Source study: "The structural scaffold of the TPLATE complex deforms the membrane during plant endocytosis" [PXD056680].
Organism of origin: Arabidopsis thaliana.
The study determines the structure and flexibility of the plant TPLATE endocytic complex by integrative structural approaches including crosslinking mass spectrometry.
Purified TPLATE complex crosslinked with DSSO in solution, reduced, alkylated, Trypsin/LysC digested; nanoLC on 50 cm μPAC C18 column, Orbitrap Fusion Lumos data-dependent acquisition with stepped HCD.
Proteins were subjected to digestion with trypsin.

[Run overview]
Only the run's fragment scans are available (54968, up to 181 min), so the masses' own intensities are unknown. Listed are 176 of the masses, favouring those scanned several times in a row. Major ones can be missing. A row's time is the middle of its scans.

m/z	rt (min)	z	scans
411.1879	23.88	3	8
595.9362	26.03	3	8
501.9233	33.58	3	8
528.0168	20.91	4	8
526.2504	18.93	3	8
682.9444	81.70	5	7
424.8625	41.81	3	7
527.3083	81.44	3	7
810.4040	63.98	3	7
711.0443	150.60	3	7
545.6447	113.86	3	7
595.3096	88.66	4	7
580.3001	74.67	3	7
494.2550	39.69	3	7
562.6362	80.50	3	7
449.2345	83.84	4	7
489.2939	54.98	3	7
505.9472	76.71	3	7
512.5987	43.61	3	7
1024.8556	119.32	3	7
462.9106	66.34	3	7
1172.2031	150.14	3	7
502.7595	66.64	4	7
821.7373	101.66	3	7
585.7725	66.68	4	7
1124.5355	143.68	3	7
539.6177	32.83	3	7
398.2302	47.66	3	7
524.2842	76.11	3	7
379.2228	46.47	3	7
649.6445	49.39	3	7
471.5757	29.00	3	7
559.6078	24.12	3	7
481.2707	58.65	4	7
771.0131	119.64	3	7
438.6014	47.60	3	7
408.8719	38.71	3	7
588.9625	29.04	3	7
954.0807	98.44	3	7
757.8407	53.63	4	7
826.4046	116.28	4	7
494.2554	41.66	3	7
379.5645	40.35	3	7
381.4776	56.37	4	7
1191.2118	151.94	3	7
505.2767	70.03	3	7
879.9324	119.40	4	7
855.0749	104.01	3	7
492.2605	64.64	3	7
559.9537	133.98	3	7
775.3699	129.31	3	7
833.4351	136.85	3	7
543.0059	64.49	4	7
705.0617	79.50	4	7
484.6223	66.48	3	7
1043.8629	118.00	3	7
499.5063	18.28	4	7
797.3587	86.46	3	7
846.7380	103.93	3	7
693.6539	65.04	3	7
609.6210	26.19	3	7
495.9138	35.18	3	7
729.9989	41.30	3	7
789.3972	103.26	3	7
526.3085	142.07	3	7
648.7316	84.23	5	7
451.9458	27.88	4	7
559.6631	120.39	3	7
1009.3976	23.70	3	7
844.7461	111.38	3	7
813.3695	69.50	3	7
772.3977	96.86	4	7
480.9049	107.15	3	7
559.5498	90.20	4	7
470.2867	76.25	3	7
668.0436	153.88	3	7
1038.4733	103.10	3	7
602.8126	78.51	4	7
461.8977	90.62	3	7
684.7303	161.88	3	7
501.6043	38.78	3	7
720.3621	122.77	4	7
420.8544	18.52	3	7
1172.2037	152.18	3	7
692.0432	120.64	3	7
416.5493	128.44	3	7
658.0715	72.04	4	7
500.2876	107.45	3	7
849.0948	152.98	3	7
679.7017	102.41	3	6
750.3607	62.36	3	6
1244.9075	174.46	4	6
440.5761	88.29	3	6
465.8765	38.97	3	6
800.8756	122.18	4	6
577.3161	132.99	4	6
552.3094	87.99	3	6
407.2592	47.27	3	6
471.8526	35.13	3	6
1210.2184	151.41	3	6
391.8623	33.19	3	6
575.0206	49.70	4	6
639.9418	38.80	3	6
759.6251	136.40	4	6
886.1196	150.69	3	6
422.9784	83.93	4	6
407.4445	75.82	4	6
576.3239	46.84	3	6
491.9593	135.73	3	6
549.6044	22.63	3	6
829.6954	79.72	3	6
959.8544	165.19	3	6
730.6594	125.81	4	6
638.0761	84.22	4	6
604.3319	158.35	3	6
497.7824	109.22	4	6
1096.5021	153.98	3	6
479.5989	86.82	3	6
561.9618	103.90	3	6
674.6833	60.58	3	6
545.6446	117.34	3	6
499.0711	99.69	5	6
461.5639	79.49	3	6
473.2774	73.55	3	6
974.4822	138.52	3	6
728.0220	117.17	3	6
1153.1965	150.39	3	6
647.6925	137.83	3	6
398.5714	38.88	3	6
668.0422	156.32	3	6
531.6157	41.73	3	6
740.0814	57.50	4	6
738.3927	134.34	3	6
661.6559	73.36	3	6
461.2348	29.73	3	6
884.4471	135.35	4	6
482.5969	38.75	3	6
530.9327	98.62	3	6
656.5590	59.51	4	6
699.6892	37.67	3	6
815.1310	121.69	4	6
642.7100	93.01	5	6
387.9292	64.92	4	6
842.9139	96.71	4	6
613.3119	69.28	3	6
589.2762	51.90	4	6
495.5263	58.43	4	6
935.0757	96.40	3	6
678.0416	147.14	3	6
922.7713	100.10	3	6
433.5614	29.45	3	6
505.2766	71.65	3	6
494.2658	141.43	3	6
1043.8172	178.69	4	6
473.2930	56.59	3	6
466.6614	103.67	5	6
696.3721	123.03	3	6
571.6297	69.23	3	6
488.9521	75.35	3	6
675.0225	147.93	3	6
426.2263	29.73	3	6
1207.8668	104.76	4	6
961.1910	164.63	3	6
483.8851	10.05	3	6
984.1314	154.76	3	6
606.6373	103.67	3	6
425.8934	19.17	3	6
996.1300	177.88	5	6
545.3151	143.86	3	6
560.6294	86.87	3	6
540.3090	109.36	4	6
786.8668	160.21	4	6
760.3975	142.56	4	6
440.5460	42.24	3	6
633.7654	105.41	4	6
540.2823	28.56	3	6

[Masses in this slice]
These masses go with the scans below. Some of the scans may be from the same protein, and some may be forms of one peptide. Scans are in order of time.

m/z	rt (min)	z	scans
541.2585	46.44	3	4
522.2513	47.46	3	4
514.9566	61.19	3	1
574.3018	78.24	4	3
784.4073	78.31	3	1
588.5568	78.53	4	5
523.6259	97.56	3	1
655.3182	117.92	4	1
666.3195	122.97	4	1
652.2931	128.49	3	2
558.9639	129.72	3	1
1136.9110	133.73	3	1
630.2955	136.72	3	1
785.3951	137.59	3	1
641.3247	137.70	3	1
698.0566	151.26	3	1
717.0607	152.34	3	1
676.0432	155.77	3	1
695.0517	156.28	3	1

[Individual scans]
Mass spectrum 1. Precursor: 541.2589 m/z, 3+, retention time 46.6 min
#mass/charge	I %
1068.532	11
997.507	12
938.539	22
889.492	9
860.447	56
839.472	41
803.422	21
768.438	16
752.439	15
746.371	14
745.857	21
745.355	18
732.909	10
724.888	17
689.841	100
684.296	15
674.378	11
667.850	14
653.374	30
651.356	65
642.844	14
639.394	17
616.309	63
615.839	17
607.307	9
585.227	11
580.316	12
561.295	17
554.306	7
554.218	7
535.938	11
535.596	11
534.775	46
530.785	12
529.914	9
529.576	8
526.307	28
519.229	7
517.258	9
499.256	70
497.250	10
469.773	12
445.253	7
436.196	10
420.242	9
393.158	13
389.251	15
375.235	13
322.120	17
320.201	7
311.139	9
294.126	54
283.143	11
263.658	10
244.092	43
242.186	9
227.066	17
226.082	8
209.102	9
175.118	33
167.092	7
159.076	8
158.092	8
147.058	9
Fragment matches: 175.118 y1+ +R, 375.235 y3+ +SI, 561.295 y4+ +E[Carbamidomethyl], 674.378 y5+ +I, 803.422 y6+ +E, 860.447 y7+ +G, 997.507 y8+ +H, 499.256 y8++, 1068.532 y9+ +A, 534.775 y9++, 616.309 y10++ +Y, 689.841 y11++ +F, 244.092 b2+ +DQ, 554.218 b4+ +FY, 158.092 y1-NH3+, 607.307 y10-H2O++, 745.355 y12-NH3++, 226.082 b2-H2O+, 227.066 b2-NH3+, 209.102 int. AH, 283.143 int. FY-CO, 311.139 int. FY, 745.857 y12-NH3++ iso1
ID: DQFYAHGEIE[Carbamidomethyl]SIR, probability 0.90
Source protein: Zinc finger CCCH domain-containing protein 4 (At1g07360, Q9LNV5) (or a close relative)

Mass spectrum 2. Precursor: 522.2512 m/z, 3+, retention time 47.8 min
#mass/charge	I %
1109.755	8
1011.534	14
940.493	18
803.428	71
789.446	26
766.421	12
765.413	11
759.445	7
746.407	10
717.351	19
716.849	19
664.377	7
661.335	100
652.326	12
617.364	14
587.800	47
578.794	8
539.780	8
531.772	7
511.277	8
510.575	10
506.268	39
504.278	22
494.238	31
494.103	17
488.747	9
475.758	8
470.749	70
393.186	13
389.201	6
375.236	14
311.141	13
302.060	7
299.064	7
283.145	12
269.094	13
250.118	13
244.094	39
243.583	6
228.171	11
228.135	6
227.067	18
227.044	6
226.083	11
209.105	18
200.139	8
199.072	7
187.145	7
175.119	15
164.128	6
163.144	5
Compared with scan 1, this peptide measures about 57.02 Da lighter. The peaks in common include scan 1's b2+, y1+ and y3+. Shifted by that mass: scan 1's y4+ to 504.278, y5+ to 617.364, y6+ to 746.407, y7+ to 803.428, y8+ to 940.493.
Fragment matches: 175.119 y1+ +R, 375.236 y3+ +SI, 504.278 y4+ +E, 617.364 y5+ +I, 746.407 y6+ +E, 803.428 y7+ +G, 940.493 y8+ +H, 470.749 y8++, 1011.534 y9+ +A, 506.268 y9++, 587.800 y10++ +Y, 661.335 y11++ +F, 244.094 b2+ +DQ, 578.794 y10-H2O++, 652.326 y11-H2O++, 716.849 y12-NH3++, 226.083 b2-H2O+, 227.067 b2-NH3+, 209.105 int. AH, 283.145 int. FY-CO, 311.141 int. FY, 717.351 y12-NH3++ iso1
ID: DQFYAHGEIESIR, probability 0.99
Source protein: Zinc finger CCCH domain-containing protein 4 (At1g07360, Q9LNV5) (or a close relative)

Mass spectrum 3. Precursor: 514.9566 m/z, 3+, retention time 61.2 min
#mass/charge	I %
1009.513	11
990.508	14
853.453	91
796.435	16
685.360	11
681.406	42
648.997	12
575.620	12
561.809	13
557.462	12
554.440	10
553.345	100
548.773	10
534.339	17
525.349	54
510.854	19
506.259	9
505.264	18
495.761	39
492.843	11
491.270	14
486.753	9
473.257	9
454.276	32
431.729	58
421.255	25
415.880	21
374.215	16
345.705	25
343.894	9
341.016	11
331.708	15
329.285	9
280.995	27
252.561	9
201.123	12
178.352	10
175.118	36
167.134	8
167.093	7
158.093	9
Fragment matches: 175.118 y1+ +R, 421.255 y3+ +FV, 534.339 y4+ +I, 681.406 y5+ +F, 796.435 y6+ +D, 853.453 y7+ +G, 990.508 y8+ +H, 495.761 y8++, 454.276 b4+, 553.345 b5+ +V, 345.705 b6++ +H, 374.215 b7++ +G, 431.729 b8++ +D, 1009.513 b9+ +F, 505.264 b9++, 561.809 b10++ +I, 158.093 y1-NH3+, 486.753 y8-H2O++, 685.360 y12-NH3++, 525.349 a5+, 201.123 int. SL
ID: RPSLVHGDFIFVR, probability 0.99
Source protein: Probable RNA helicase SDE3 (SDE3, Q8GYD9)

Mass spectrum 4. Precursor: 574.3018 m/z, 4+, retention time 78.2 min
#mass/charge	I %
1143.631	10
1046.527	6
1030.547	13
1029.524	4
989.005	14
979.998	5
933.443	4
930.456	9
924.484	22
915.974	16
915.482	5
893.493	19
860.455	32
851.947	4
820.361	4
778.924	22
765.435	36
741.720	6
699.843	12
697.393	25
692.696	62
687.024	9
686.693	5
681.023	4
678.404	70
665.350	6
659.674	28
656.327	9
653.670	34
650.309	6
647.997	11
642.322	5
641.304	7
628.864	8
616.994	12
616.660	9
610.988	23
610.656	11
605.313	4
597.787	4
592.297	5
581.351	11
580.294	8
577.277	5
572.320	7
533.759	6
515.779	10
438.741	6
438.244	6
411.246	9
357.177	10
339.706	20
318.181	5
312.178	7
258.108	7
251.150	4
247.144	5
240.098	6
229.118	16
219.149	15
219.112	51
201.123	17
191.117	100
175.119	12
Fragment matches: 175.119 y1+ +R, 312.178 y2+ +H, 411.246 y3+ +V, 581.351 y5+ +GL, 678.404 y6+ +P, 339.706 y6++, 765.435 y7+ +S, 893.493 y8+ +Q, 1030.547 y9+ +H, 515.779 y9++, 1143.631 y10+ +L, 572.320 y10++, 628.864 y11++ +I, 697.393 y12++ +H, 778.924 y13++ +Y, 860.455 y14++ +Y, 924.484 y15++ +Q, 616.660 y15+++, 989.005 y16++ +E, 659.674 y16+++, 692.696 y17+++ +V, 741.720 y18+++ +F, 219.112 b2+ +AF, 318.181 b3+ +V, 438.244 y8-H2O++, 438.741 y8-NH3++, 851.947 y14-NH3++, 915.482 y15-H2O++, 915.974 y15-NH3++, 979.998 y16-H2O++, 191.117 a2+, 201.123 int. VE-CO, 219.149 int. FV-CO, 229.118 int. VE, 240.098 int. EQ-H2O, 247.144 int. FV, 251.150 int. HI, 258.108 int. EQ, 357.177 int. VEQ, 577.277 int. YYHI, 616.994 y15+++ iso1
ID: AFVEQYYHILHQSPGLVHR, probability 0.99
Source protein: Nuclear transport factor 2 (NTF2, Q9FME2)

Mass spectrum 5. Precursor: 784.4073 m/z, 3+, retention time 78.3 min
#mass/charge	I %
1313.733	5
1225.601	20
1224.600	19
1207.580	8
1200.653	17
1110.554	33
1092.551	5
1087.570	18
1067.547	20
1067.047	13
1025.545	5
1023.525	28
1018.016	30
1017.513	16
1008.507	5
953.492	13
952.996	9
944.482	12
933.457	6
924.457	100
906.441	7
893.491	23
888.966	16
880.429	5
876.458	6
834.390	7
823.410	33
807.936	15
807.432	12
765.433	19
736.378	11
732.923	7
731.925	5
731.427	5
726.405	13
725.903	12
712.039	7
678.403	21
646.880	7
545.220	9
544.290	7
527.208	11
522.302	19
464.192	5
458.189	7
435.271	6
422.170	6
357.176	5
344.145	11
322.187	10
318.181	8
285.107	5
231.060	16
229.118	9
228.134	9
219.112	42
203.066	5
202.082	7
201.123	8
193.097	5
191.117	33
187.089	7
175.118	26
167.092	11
Against scan 4, the neutral mass is about 57.02 Da heavier. Shared peaks include scan 4's b2+, b3+, y1+, y6+, y7+ and y8+. Moved by the same mass, divided by the ion's charge: that scan's y9+ to 1087.570, y9++ to 544.290, y10+ to 1200.653, y12++ to 725.903, y13++ to 807.432.
Fragment matches: 175.118 y1+ +R, 678.403 y6+, 765.433 y7+ +S, 893.491 y8+ +Q, 1087.570 y9+ +H[Carbamidomethyl], 544.290 y9++, 1200.653 y10+ +L, 1313.733 y11+ +I, 725.903 y12++ +H, 807.432 y13++ +Y, 888.966 y14++ +Y, 952.996 y15++ +Q, 1017.513 y16++ +E, 1067.047 y17++ +V, 219.112 b2+ +AF, 318.181 b3+ +V, 876.458 y8-NH3+, 944.482 y15-NH3++, 1008.507 y16-H2O++, 191.117 a2+, 357.176 int. VEQ, 464.192 int. YYH, 726.405 y12++ iso1, 807.936 y13++ iso1, 953.492 y15++ iso1, 1018.016 y16++ iso1, 1067.547 y17++ iso1
ID: AFVEQYYHILH[Carbamidomethyl]QSPGLVHR, probability 0.90
Source protein: Nuclear transport factor 2 (NTF2, Q9FME2)

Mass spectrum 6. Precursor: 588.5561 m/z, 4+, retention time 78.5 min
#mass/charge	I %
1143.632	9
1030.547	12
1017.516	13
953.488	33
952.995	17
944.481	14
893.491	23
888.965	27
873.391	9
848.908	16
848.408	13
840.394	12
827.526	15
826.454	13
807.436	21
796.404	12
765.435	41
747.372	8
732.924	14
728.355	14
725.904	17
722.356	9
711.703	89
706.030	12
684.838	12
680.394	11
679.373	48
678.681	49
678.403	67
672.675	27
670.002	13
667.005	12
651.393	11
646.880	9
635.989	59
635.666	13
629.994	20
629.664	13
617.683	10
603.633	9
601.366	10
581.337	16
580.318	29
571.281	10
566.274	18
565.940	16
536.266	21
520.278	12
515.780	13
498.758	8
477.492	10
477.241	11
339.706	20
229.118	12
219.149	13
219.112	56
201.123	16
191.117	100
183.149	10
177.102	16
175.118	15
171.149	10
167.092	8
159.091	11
The same neutral mass as scan 5, at another charge and at about the same time. A modification may sit on another residue here, which would move the fragments between the two sites. Shared peaks include scan 5's y6+, y7+, y8+, y12++, y13++, y14++, y15++ and y16++.
Fragment matches: 175.118 y1+ +R, 678.403 y6+, 339.706 y6++, 765.435 y7+ +S, 893.491 y8+ +Q, 1030.547 y9+ +H, 515.780 y9++, 1143.632 y10+ +L, 725.904 y12++ +H[Carbamidomethyl]I, 807.436 y13++ +Y, 888.965 y14++ +Y, 952.995 y15++ +Q, 635.666 y15+++, 1017.516 y16++ +E, 678.681 y16+++, 711.703 y17+++ +V, 219.112 b2+ +AF, 944.481 y15-NH3++, 191.117 a2+, 201.123 int. VE-CO, 229.118 int. VE, 953.488 y15++ iso1
ID: AFVEQYYH[Carbamidomethyl]ILHQSPGLVHR, probability 0.75 or other, probability 0.25
Source protein: Nuclear transport factor 2 (NTF2, Q9FME2), if the peptide is right

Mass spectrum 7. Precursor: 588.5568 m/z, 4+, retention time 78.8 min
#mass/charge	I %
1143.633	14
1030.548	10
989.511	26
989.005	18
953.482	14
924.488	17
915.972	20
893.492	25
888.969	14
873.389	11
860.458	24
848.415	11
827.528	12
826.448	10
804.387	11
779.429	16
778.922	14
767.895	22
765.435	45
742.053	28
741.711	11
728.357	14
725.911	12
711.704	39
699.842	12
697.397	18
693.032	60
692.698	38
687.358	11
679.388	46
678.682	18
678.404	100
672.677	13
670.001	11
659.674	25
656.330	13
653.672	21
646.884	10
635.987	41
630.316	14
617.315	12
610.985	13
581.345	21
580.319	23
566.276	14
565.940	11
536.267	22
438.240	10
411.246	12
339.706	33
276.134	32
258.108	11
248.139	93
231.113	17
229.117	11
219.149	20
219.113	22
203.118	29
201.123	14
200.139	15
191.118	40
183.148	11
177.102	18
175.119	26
Fragment matches: 175.119 y1+ +R, 411.246 y3+ +VH, 581.345 y5+ +GL, 678.404 y6+ +P, 339.706 y6++, 765.435 y7+ +S, 893.492 y8+ +Q, 1030.548 y9+ +H, 1143.633 y10+ +L, 697.397 y12++ +HI, 778.922 y13++ +Y, 860.458 y14++ +Y, 924.488 y15++ +Q, 989.005 y16++ +E, 659.674 y16+++, 692.698 y17+++ +V, 741.711 y18+++ +F, 276.134 b2+ +[Carbamidomethyl]-AF, 438.240 y8-H2O++, 915.972 y15-NH3++, 248.139 a2+, 201.123 int. VE-CO, 229.117 int. VE, 258.108 int. EQ, 693.032 y17+++ iso1, 779.429 y13++ iso1, 989.511 y16++ iso1
ID: [Carbamidomethyl]-AFVEQYYHILHQSPGLVHR, probability 0.40 or AFVE[Carbamidomethyl]QYYHILHQSPGLVHR, probability 0.20 or other, probability 0.40
Source protein: Nuclear transport factor 2 (NTF2, Q9FME2), if the peptide is right

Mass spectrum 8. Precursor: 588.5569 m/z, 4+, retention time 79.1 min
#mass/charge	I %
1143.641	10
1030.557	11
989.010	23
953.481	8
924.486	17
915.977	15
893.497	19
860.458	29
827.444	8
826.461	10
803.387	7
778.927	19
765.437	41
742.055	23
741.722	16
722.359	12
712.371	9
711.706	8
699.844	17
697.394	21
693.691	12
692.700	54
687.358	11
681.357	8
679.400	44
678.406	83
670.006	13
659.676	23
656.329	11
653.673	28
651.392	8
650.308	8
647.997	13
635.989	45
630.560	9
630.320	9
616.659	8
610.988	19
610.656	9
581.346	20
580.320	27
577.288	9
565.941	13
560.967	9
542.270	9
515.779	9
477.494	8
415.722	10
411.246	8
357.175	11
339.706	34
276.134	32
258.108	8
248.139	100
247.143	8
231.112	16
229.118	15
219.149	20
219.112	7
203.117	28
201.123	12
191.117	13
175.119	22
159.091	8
The same neutral mass as scan 5, at another charge. A modification may sit on another residue here, which would move the fragments between the two sites. The peaks in common include scan 5's y1+, y6+, y7+ and y8+.
Fragment matches: 175.119 y1+ +R, 411.246 y3+ +VH, 678.406 y6+ +PGL, 339.706 y6++, 765.437 y7+ +S, 893.497 y8+ +Q, 1030.557 y9+ +H, 515.779 y9++, 1143.641 y10+ +L, 697.394 y12++ +HI, 778.927 y13++ +Y, 860.458 y14++ +Y, 924.486 y15++ +Q, 616.659 y15+++, 989.010 y16++ +E, 659.676 y16+++, 692.700 y17+++ +V, 741.722 y18+++ +F, 276.134 b2+ +[Carbamidomethyl]-AF, 915.977 y15-NH3++, 248.139 a2+, 201.123 int. VE-CO, 219.149 int. FV-CO, 229.118 int. VE, 247.143 int. FV, 258.108 int. EQ, 357.175 int. VEQ, 742.055 y18+++ iso1
ID: [Carbamidomethyl]-AFVEQYYHILHQSPGLVHR, probability 0.60 or AFVE[Carbamidomethyl]QYYHILHQSPGLVHR, probability 0.05 or other, probability 0.35
Source protein: Nuclear transport factor 2 (NTF2, Q9FME2), if the peptide is right

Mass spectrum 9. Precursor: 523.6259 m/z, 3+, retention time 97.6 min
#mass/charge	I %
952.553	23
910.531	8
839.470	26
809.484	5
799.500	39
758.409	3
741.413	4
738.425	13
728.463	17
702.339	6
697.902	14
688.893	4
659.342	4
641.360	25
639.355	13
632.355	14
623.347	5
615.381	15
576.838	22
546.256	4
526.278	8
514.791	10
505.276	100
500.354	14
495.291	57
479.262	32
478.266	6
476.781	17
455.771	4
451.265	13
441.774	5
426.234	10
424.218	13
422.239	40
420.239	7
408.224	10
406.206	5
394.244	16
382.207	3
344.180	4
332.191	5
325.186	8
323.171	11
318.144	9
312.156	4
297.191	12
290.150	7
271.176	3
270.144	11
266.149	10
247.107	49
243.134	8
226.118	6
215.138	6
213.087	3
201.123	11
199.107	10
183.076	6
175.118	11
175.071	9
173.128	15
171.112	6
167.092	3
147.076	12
Fragment matches: 332.191 y4+, 639.355 y6+ +LH[Carbamidomethyl], 738.425 y7+ +V, 839.470 y8+ +T, 420.239 y8++, 952.553 y9+ +L, 476.781 y9++, 576.838 y11++ +TV, 641.360 y12++ +E, 697.902 y13++ +L, 741.413 y14++ +S, 175.071 b2+ +SS, 632.355 y12-H2O++, 688.893 y13-H2O++, 270.144 b3-H2O+, 147.076 a2+, 344.180 int. LET
ID: SSLETVLTVLH[Carbamidomethyl]AGGK, probability 0.75 or other, probability 0.25
Source protein: DNA gyrase subunit B, mitochondrial (GYRBM, Q94BZ7) (or a close relative), if the peptide is right

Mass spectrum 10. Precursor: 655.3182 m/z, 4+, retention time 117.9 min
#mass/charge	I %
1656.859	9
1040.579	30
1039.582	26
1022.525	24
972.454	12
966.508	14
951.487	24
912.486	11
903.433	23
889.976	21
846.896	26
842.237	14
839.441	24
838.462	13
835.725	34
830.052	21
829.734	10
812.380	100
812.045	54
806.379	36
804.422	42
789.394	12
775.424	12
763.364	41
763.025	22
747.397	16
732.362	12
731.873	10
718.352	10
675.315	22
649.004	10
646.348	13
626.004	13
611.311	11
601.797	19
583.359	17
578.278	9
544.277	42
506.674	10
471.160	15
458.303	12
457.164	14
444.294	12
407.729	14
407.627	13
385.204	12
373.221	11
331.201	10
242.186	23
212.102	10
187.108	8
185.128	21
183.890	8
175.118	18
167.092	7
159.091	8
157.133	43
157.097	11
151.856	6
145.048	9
Fragment matches: 175.118 y1+ +R, 407.729 y7++, 544.277 y10++ +SAD, 601.797 y11++ +D, 675.315 y12++ +F, 731.873 y13++ +I, 846.896 y15++ +DD, 903.433 y16++ +L, 763.025 y20+++, 812.045 y21+++ +F, 835.725 y22+++ +A, 185.128 b2+ +LA, 972.454 b17-NH3++, 157.133 a2+, 763.364 y20+++ iso1, 812.380 y21+++ iso1
ID: LAFTENHLDDIFDSADRPLEGSR, probability 0.99
Source protein: DNA-directed RNA polymerase 2, chloroplastic/mitochondrial (RPOT2, Q9LFV6)

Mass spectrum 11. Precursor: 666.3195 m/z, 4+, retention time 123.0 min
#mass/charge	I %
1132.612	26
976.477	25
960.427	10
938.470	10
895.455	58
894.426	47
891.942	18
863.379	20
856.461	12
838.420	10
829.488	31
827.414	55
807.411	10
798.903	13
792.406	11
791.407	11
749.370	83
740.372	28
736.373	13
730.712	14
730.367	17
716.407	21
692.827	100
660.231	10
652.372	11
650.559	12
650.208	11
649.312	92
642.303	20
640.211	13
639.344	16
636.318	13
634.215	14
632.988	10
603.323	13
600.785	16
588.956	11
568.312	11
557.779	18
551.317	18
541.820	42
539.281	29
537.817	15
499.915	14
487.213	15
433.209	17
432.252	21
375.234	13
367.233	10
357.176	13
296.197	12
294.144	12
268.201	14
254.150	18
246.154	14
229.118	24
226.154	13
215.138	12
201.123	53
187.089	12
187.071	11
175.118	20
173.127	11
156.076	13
Fragment matches: none
ID: not identified

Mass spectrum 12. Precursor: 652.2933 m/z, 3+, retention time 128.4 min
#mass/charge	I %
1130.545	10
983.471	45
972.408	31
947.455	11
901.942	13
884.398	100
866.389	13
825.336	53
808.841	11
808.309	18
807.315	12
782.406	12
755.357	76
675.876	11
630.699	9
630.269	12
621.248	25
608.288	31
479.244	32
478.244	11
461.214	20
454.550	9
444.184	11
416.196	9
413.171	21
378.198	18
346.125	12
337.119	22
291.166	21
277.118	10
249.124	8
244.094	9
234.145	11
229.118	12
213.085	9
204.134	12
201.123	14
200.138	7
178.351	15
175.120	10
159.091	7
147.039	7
Fragment matches: 204.134 y2+ +GK, 291.166 y3+ +S, 378.198 y4+ +S, 479.244 y5+ +T, 608.288 y6+ +E, 755.357 y7+ +F, 884.398 y8+ +E, 983.471 y9+ +V, 1130.545 y10+ +F, 461.214 b4+, 621.248 b5+ +C[Carbamidomethyl], 825.336 b7+ +FG, 972.408 b8+ +F, 866.389 y8-H2O+, 444.184 b4-NH3+, 807.315 b7-H2O+, 808.309 b7-NH3+, 201.123 int. VE-CO, 229.118 int. VE, 249.124 int. EF-CO, 277.118 int. EF
ID: QQGFC[Carbamidomethyl]FGFVEFETSSGK, probability 0.99
Source protein: Nuclear transport factor 2 (NTF2, Q9FME2)

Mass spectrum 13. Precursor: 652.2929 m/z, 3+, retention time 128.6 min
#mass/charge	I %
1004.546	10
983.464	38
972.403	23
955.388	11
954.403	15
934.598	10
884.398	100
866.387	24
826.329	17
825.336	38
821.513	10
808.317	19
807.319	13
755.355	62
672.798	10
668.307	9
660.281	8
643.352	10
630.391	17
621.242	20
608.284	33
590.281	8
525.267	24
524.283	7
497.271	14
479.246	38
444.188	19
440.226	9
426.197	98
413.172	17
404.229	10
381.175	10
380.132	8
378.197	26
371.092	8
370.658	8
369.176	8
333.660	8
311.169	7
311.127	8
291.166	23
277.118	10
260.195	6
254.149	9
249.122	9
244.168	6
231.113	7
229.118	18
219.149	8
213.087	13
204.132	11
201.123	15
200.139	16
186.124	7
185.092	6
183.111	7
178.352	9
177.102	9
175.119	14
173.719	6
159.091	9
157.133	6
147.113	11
The same precursor as scan 12 and at about the same time. Recurring here: that scan's y2+, y3+, y4+, y5+, y6+, y7+, y8+ and y9+.
Fragment matches: 147.113 y1+ +K, 204.132 y2+ +G, 291.166 y3+ +S, 378.197 y4+ +S, 479.246 y5+ +T, 608.284 y6+ +E, 755.355 y7+ +F, 884.398 y8+ +E, 983.464 y9+ +V, 621.242 b5+, 825.336 b7+ +FG, 972.403 b8+ +F, 186.124 y2-H2O+, 590.281 y6-H2O+, 369.176 y7-H2O++, 866.387 y8-H2O+, 444.188 b4-NH3+, 807.319 b7-H2O+, 808.317 b7-NH3+, 954.403 b8-H2O+, 201.123 int. VE-CO, 229.118 int. VE, 249.122 int. EF-CO, 277.118 int. EF
ID: QQGFC[Carbamidomethyl]FGFVEFETSSGK, probability 0.99
Source protein: Nuclear transport factor 2 (NTF2, Q9FME2)

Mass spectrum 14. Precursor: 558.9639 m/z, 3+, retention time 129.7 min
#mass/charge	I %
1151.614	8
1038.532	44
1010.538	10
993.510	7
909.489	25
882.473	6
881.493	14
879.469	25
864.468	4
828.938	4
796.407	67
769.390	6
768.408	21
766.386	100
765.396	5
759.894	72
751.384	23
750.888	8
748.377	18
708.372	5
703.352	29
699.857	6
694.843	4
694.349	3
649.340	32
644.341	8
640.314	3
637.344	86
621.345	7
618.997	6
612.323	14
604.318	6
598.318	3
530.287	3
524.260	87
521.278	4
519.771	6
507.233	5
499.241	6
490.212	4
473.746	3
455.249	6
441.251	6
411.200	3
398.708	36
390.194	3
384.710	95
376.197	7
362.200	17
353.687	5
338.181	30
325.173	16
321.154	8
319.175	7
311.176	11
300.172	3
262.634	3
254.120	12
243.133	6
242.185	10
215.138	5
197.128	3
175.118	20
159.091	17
Fragment matches: none
ID: none found

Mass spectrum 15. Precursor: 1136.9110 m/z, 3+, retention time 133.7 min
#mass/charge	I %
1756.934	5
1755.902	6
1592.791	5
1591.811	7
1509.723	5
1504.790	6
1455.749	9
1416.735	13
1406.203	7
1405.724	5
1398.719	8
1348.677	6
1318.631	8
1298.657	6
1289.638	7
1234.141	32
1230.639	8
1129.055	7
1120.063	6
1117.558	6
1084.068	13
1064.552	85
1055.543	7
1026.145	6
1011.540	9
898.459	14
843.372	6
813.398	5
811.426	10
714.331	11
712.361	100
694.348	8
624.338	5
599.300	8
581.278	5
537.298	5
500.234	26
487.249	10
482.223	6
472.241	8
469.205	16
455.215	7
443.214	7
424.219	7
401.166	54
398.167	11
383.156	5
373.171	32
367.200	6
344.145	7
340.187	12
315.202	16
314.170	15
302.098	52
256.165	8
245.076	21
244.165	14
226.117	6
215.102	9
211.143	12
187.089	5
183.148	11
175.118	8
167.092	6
Fragment matches: 244.165 y2+ +PK, 315.202 y3+ +A, 487.249 y5+ +GD, 712.361 y7+ +PQ, 811.426 y8+ +V, 898.459 y9+ +S, 1011.540 y10+ +L, 1504.790 y14+, 1591.811 y15+ +S, 1064.552 y20++, 1234.141 y23++ +PIE, 1298.657 y24++ +E, 1405.724 y26++ +DV, 245.076 b2+ +DE, 302.098 b3+ +G, 401.166 b4+ +V, 500.234 b5+ +V, 599.300 b6+ +V, 714.331 b7+ +D, 813.398 b8+ +V, 694.348 y7-H2O+, 1055.543 y20-H2O++, 1120.063 y21-H2O++, 383.156 b4-H2O+, 482.223 b5-H2O+, 373.171 a4+, 472.241 a5+, 183.148 int. PI-CO, 211.143 int. PI, 215.102 int. VD, 226.117 int. PQ, 256.165 int. GVV, 314.170 int. VVD, 340.187 int. EPI, 344.145 int. DVE, 398.167 int. PQGD, 424.219 int. PPTQ, 443.214 int. VDVE, 469.205 int. PQGDA, 537.298 int. PPTQI, 624.338 int. PPTQIS
ID: DEGVVVDVEPIEPPTQISHNEILSVPQGDAPK, probability 0.99
Source protein: Nuclear transport factor 2 (NTF2, Q9FME2)

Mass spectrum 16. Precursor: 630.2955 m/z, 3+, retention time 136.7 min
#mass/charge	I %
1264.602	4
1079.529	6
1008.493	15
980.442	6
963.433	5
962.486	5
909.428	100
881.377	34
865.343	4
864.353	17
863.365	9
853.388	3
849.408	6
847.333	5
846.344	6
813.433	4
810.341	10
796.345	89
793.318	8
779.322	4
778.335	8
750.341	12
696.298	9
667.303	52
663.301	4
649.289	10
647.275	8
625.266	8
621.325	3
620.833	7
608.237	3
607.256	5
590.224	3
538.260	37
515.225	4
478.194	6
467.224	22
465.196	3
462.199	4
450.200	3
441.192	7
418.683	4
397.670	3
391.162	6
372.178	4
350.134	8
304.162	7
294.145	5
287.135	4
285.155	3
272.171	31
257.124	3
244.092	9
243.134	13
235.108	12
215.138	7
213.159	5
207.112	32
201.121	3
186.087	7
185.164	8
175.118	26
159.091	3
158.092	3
Fragment matches: 175.118 y1+ +R, 304.162 y2+ +E, 467.224 y3+ +Y, 538.260 y4+ +A, 667.303 y5+ +E, 796.345 y6+ +E, 909.428 y7+ +L, 1008.493 y8+ +V, 1079.529 y9+ +A, 1264.602 y11+ +AN, 235.108 b2+ +SF, 350.134 b3+ +D, 478.194 b4+ +Q, 625.266 b5+ +F, 696.298 b6+ +A, 810.341 b7+ +N, 881.377 b8+ +A, 980.442 b9+ +V, 158.092 y1-NH3+, 287.135 y2-NH3+, 450.200 y3-NH3+, 649.289 y5-H2O+, 778.335 y6-H2O+, 779.322 y6-NH3+, 607.256 b5-H2O+, 608.237 b5-NH3+, 793.318 b7-NH3+, 863.365 b8-H2O+, 864.353 b8-NH3+, 207.112 a2+, 853.388 a8+, 185.164 int. VL-CO, 186.087 int. AN, 213.159 int. VL, 215.138 int. LE-CO, 243.134 int. LE, 244.092 int. DQ, 257.124 int. ANA, 285.155 int. NAV, 372.178 int. LEE, 391.162 int. FDQ, 462.199 int. DQFA
ID: SFDQFANAVLEEAYER, probability 0.99
Source protein: Sm-like protein LSM1A (LSM1A, Q945P8)

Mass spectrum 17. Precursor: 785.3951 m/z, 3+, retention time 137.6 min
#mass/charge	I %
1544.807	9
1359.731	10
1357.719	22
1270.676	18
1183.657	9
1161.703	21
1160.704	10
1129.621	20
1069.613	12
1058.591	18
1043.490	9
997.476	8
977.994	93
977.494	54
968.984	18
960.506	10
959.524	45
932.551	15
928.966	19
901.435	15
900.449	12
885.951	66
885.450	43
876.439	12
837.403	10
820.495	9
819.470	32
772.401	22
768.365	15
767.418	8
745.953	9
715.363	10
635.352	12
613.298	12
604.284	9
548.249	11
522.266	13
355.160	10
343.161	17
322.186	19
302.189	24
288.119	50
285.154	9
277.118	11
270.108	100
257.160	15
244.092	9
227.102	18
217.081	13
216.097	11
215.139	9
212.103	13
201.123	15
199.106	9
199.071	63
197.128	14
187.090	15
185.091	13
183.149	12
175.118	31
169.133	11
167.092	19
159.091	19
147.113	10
Fragment matches: 175.118 y1+ +R, 322.186 y2+ +F, 522.266 y4+ +AE, 635.352 y5+ +L, 819.470 y7+ +AL, 932.551 y8+ +I, 1069.613 y9+ +H, 1183.657 y10+ +N, 1270.676 y11+ +S, 1357.719 y12+ +S, 772.401 y13++ +W, 885.450 y15++ +PE, 928.966 y16++ +S, 977.494 y17++ +P, 217.081 b2+ +DT, 288.119 b3+ +A, 768.365 b14++, 876.439 y15-H2O++, 968.984 y17-NH3++, 199.071 b2-H2O+, 270.108 b3-H2O+, 185.091 int. PS, 199.106 int. PE-CO, 227.102 int. PE, 277.118 int. EF, 159.091 imm(W), 885.951 y15++ iso1, 977.994 y17++ iso1
ID: DTALPSPEWSSNHIALLAEFR, probability 0.99
Source protein: Carbon catabolite repressor protein 4 homolog 2 (CCR4-2, Q9M2F8)

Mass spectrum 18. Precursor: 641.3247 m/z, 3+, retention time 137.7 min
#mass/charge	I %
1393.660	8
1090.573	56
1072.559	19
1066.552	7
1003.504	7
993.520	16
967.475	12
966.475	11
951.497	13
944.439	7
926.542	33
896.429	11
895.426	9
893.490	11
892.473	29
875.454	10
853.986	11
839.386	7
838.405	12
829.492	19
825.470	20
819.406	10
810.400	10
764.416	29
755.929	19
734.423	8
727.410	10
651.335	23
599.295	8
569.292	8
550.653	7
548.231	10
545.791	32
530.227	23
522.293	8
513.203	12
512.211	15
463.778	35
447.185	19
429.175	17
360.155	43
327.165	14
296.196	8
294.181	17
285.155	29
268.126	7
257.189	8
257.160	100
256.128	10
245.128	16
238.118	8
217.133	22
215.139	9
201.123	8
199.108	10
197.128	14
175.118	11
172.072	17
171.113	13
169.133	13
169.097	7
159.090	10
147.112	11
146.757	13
Fragment matches: 147.112 y1+ +K, 294.181 y2+ +F, 197.128 y3++ +V, 522.293 y4+ +E, 651.335 y5+ +E, 764.416 y6+ +L, 892.473 y7+ +Q, 993.520 y8+ +T, 1090.573 y9+ +P, 545.791 y9++, 819.406 y14++, 172.072 b1+ +[Carbamidomethyl]-N, 285.155 b2+ +L, 875.454 y7-NH3+, 1072.559 y9-H2O+, 810.400 y14-H2O++, 268.126 b2-NH3+, 257.160 a2+, 171.113 int. TP-CO, 199.108 int. TP, 217.133 int. PF-CO, 245.128 int. PF, 327.165 int. PTQ, 360.155 int. PFD, 447.185 int. PFDS, 548.231 int. PFDST, 569.292 int. PTQLE
ID: [Carbamidomethyl]-NLPFDSTPTQLEEVFK, probability 0.90
Source protein: Nuclear transport factor 2 (NTF2, Q9FME2)

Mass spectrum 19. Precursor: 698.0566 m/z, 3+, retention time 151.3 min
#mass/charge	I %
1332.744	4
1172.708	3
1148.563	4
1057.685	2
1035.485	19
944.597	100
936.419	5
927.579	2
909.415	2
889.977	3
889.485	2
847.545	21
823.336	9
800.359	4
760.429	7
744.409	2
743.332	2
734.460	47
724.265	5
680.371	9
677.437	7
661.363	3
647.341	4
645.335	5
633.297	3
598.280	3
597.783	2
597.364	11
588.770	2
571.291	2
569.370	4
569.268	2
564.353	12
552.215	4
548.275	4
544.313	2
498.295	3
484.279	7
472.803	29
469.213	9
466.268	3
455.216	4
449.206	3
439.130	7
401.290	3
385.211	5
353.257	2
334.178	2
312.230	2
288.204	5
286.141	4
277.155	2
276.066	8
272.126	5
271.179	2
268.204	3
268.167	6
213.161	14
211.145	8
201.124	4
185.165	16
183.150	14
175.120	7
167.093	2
Fragment matches: 175.120 y1+ +R, 288.204 y2+ +I, 401.290 y3+ +I, 564.353 y4+ +Y, 677.437 y5+ +L, 734.460 y6+ +G, 847.545 y7+ +L, 944.597 y8+ +P, 472.803 y8++, 1057.685 y9+ +I, 1172.708 y10+ +D, 1332.744 y11+ +C[Carbamidomethyl], 213.161 b2+ +VI, 312.230 b3+ +V, 484.279 b5+ +GD, 597.364 b6+ +L, 760.429 b7+ +Y, 1035.485 b9+ +C[Carbamidomethyl]D, 1148.563 b10+ +I, 271.179 y2-NH3+, 927.579 y8-NH3+, 466.268 b5-H2O+, 185.165 a2+, 569.370 a6+, 183.150 int. IP-CO, 211.145 int. IP, 268.167 int. PLG, 272.126 int. VGD, 276.066 int. C[Carbamidomethyl]D, 277.155 int. LY, 286.141 int. GDL, 334.178 int. GLY, 385.211 int. IVGD, 439.130 int. YC[Carbamidomethyl]D, 449.206 int. GDLY, 544.313 int. PLGLY, 552.215 int. DLYC[Carbamidomethyl]
ID: VIVGDLYC[Carbamidomethyl]DIPLGLYIIR, probability 0.99
Source protein: Sm-like protein LSM1A (LSM1A, Q945P8)

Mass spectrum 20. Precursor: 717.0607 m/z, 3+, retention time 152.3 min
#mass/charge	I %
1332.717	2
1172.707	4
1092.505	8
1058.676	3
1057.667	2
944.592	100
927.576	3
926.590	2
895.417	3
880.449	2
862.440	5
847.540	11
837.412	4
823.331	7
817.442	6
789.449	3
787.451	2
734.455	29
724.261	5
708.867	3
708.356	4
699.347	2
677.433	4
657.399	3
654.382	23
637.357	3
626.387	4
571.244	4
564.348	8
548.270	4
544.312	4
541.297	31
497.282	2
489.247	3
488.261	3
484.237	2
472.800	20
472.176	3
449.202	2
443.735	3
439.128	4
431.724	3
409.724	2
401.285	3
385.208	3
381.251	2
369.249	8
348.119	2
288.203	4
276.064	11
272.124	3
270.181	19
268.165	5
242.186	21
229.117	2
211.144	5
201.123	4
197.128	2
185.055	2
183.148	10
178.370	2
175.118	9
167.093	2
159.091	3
Relative to scan 19, this peptide measures about 57.01 Da heavier. The peaks in common include scan 19's y5+, y6+, y7+, y8+, y8++, y9+, y10+ and y11+. Shifted by that mass: scan 19's b2+ to 270.181, b3+ to 369.249, b5+ to 541.297, b6+ to 654.382, b7+ to 817.442.
Fragment matches: 175.118 y1+ +R, 288.203 y2+ +I, 401.285 y3+ +I, 564.348 y4+ +Y, 677.433 y5+ +L, 734.455 y6+ +G, 847.540 y7+ +L, 944.592 y8+ +P, 472.800 y8++, 1057.667 y9+ +I, 1172.707 y10+ +D, 1332.717 y11+ +C[Carbamidomethyl], 270.181 b2+ +[Carbamidomethyl]-VI, 369.249 b3+ +V, 541.297 b5+ +GD, 654.382 b6+ +L, 817.442 b7+ +Y, 1092.505 b9+ +C[Carbamidomethyl]D, 927.576 y8-NH3+, 242.186 a2+, 626.387 a6+, 789.449 a7+, 183.148 int. IP-CO, 201.123 int. DL-CO, 211.144 int. IP, 229.117 int. DL, 268.165 int. PLG, 272.124 int. VGD, 276.064 int. C[Carbamidomethyl]D, 381.251 int. IPLG, 385.208 int. IVGD, 439.128 int. YC[Carbamidomethyl]D, 449.202 int. GDLY, 544.312 int. PLGLY, 657.399 int. PLGLYI, 1058.676 y9+ iso1
ID: [Carbamidomethyl]-VIVGDLYC[Carbamidomethyl]DIPLGLYIIR, probability 0.70 or other, probability 0.30
Source protein: Sm-like protein LSM1A (LSM1A, Q945P8), if the peptide is right

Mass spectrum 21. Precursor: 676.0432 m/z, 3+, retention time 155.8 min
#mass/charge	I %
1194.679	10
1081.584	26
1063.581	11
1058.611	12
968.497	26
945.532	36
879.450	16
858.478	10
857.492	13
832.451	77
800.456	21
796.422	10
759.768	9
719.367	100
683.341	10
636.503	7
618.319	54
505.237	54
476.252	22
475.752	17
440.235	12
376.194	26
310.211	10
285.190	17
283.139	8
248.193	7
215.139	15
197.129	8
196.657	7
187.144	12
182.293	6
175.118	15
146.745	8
Fragment matches: 175.118 y1+ +R, 376.194 y3+ +SN, 505.237 y4+ +E, 618.319 y5+ +L, 719.367 y6+ +T, 832.451 y7+ +I, 945.532 y8+ +L, 1058.611 y9+ +L, 683.341 b8+, 796.422 b9+ +I, 968.497 b11+ +TA, 1081.584 b12+ +L, 1194.679 b13+ +L, 879.450 b10-H2O+, 1063.581 b12-H2O+, 187.144 int. IT-CO, 197.129 int. IT-H2O, 215.139 int. IT
ID: VGGVSPADITALLITLESNR, probability 0.99
Source protein: tRNA uridine 5-carboxymethylaminomethyl modification enzyme C-terminal subdomain domain-containing protein (AXX17_At2g08580, A0A178VS88)

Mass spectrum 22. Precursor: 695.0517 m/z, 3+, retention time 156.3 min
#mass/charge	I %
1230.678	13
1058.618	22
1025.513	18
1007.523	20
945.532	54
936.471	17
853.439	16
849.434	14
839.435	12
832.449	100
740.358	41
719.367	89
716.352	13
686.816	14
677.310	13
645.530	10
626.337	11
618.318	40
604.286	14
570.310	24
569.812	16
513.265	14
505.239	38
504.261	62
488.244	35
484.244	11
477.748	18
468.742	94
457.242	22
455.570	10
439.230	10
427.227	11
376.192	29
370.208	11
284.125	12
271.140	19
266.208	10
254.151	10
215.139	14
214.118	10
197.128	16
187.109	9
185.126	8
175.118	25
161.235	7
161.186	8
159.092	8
Fragment matches: 175.118 y1+ +R, 376.192 y3+ +SN, 505.239 y4+ +E, 618.318 y5+ +L, 719.367 y6+ +T, 832.449 y7+ +I, 945.532 y8+ +L, 1058.618 y9+ +L, 214.118 b2+ +[Carbamidomethyl]-VG, 271.140 b3+ +G, 370.208 b4+ +V, 457.242 b5+ +S, 740.358 b8+ +PAD, 853.439 b9+ +I, 439.230 b5-H2O+, 936.471 b10-H2O+, 185.126 int. AL, 187.109 int. VS, 197.128 int. IT-H2O, 215.139 int. IT, 284.125 int. PAD
ID: [Carbamidomethyl]-VGGVSPADITALLITLESNR, probability 0.40 or other, probability 0.60
Source protein: tRNA uridine 5-carboxymethylaminomethyl modification enzyme C-terminal subdomain domain-containing protein (AXX17_At2g08580, A0A178VS88), if the peptide is right

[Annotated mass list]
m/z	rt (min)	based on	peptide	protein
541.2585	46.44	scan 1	DQFYAHGEIE[Carbamidomethyl]SIR	At1g07360 (or a close relative)
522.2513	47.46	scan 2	DQFYAHGEIESIR	At1g07360 (or a close relative)
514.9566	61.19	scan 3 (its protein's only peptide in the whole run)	RPSLVHGDFIFVR	SDE3 (rests on one peptide)
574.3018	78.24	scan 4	AFVEQYYHILHQSPGLVHR	NTF2
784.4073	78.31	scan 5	AFVEQYYHILH[Carbamidomethyl]QSPGLVHR	NTF2
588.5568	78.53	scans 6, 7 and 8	AFVEQYYH[Carbamidomethyl]ILHQSPGLVHR (uncertain)	NTF2, if the peptide is right
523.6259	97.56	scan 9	SSLETVLTVLH[Carbamidomethyl]AGGK (uncertain)	GYRBM (or a close relative), if the peptide is right
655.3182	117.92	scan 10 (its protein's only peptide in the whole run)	LAFTENHLDDIFDSADRPLEGSR	RPOT2 (rests on one peptide)
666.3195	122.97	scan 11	unknown	-
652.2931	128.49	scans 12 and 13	QQGFC[Carbamidomethyl]FGFVEFETSSGK	NTF2
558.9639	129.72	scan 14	unknown	-
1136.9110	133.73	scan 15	DEGVVVDVEPIEPPTQISHNEILSVPQGDAPK	NTF2
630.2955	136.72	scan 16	SFDQFANAVLEEAYER	LSM1A
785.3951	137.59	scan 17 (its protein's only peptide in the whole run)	DTALPSPEWSSNHIALLAEFR	CCR4-2 (rests on one peptide)
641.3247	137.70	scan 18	[Carbamidomethyl]-NLPFDSTPTQLEEVFK	NTF2
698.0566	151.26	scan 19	VIVGDLYC[Carbamidomethyl]DIPLGLYIIR	LSM1A
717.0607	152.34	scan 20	[Carbamidomethyl]-VIVGDLYC[Carbamidomethyl]DIPLGLYIIR (uncertain)	LSM1A, if the peptide is right
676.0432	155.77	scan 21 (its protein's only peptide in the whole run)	VGGVSPADITALLITLESNR	tRNA uridine 5-carboxymethylaminomethyl modification enzyme C-terminal subdomain domain-containing protein (A0A178VS88) (rests on one peptide)
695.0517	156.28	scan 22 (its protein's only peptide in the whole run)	[Carbamidomethyl]-VGGVSPADITALLITLESNR (only a guess)	tRNA uridine 5-carboxymethylaminomethyl modification enzyme C-terminal subdomain domain-containing protein (A0A178VS88), if the peptide is right (rests on one peptide)

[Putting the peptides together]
- Scans 4, 5, 12, 13, 15 and 18: 4 peptides of Nuclear transport factor 2 (NTF2, Q9FME2). These scans cover residues 18-36, 196-227, 299-314 and 331-347 of its 460 residues. Scans 6, 7 and 8 may belong here too.
- Scans 16 and 19: 2 peptides of Sm-like protein LSM1A (LSM1A, Q945P8). These scans cover residues 39-72 of its 128 residues. Scan 20 may belong here too.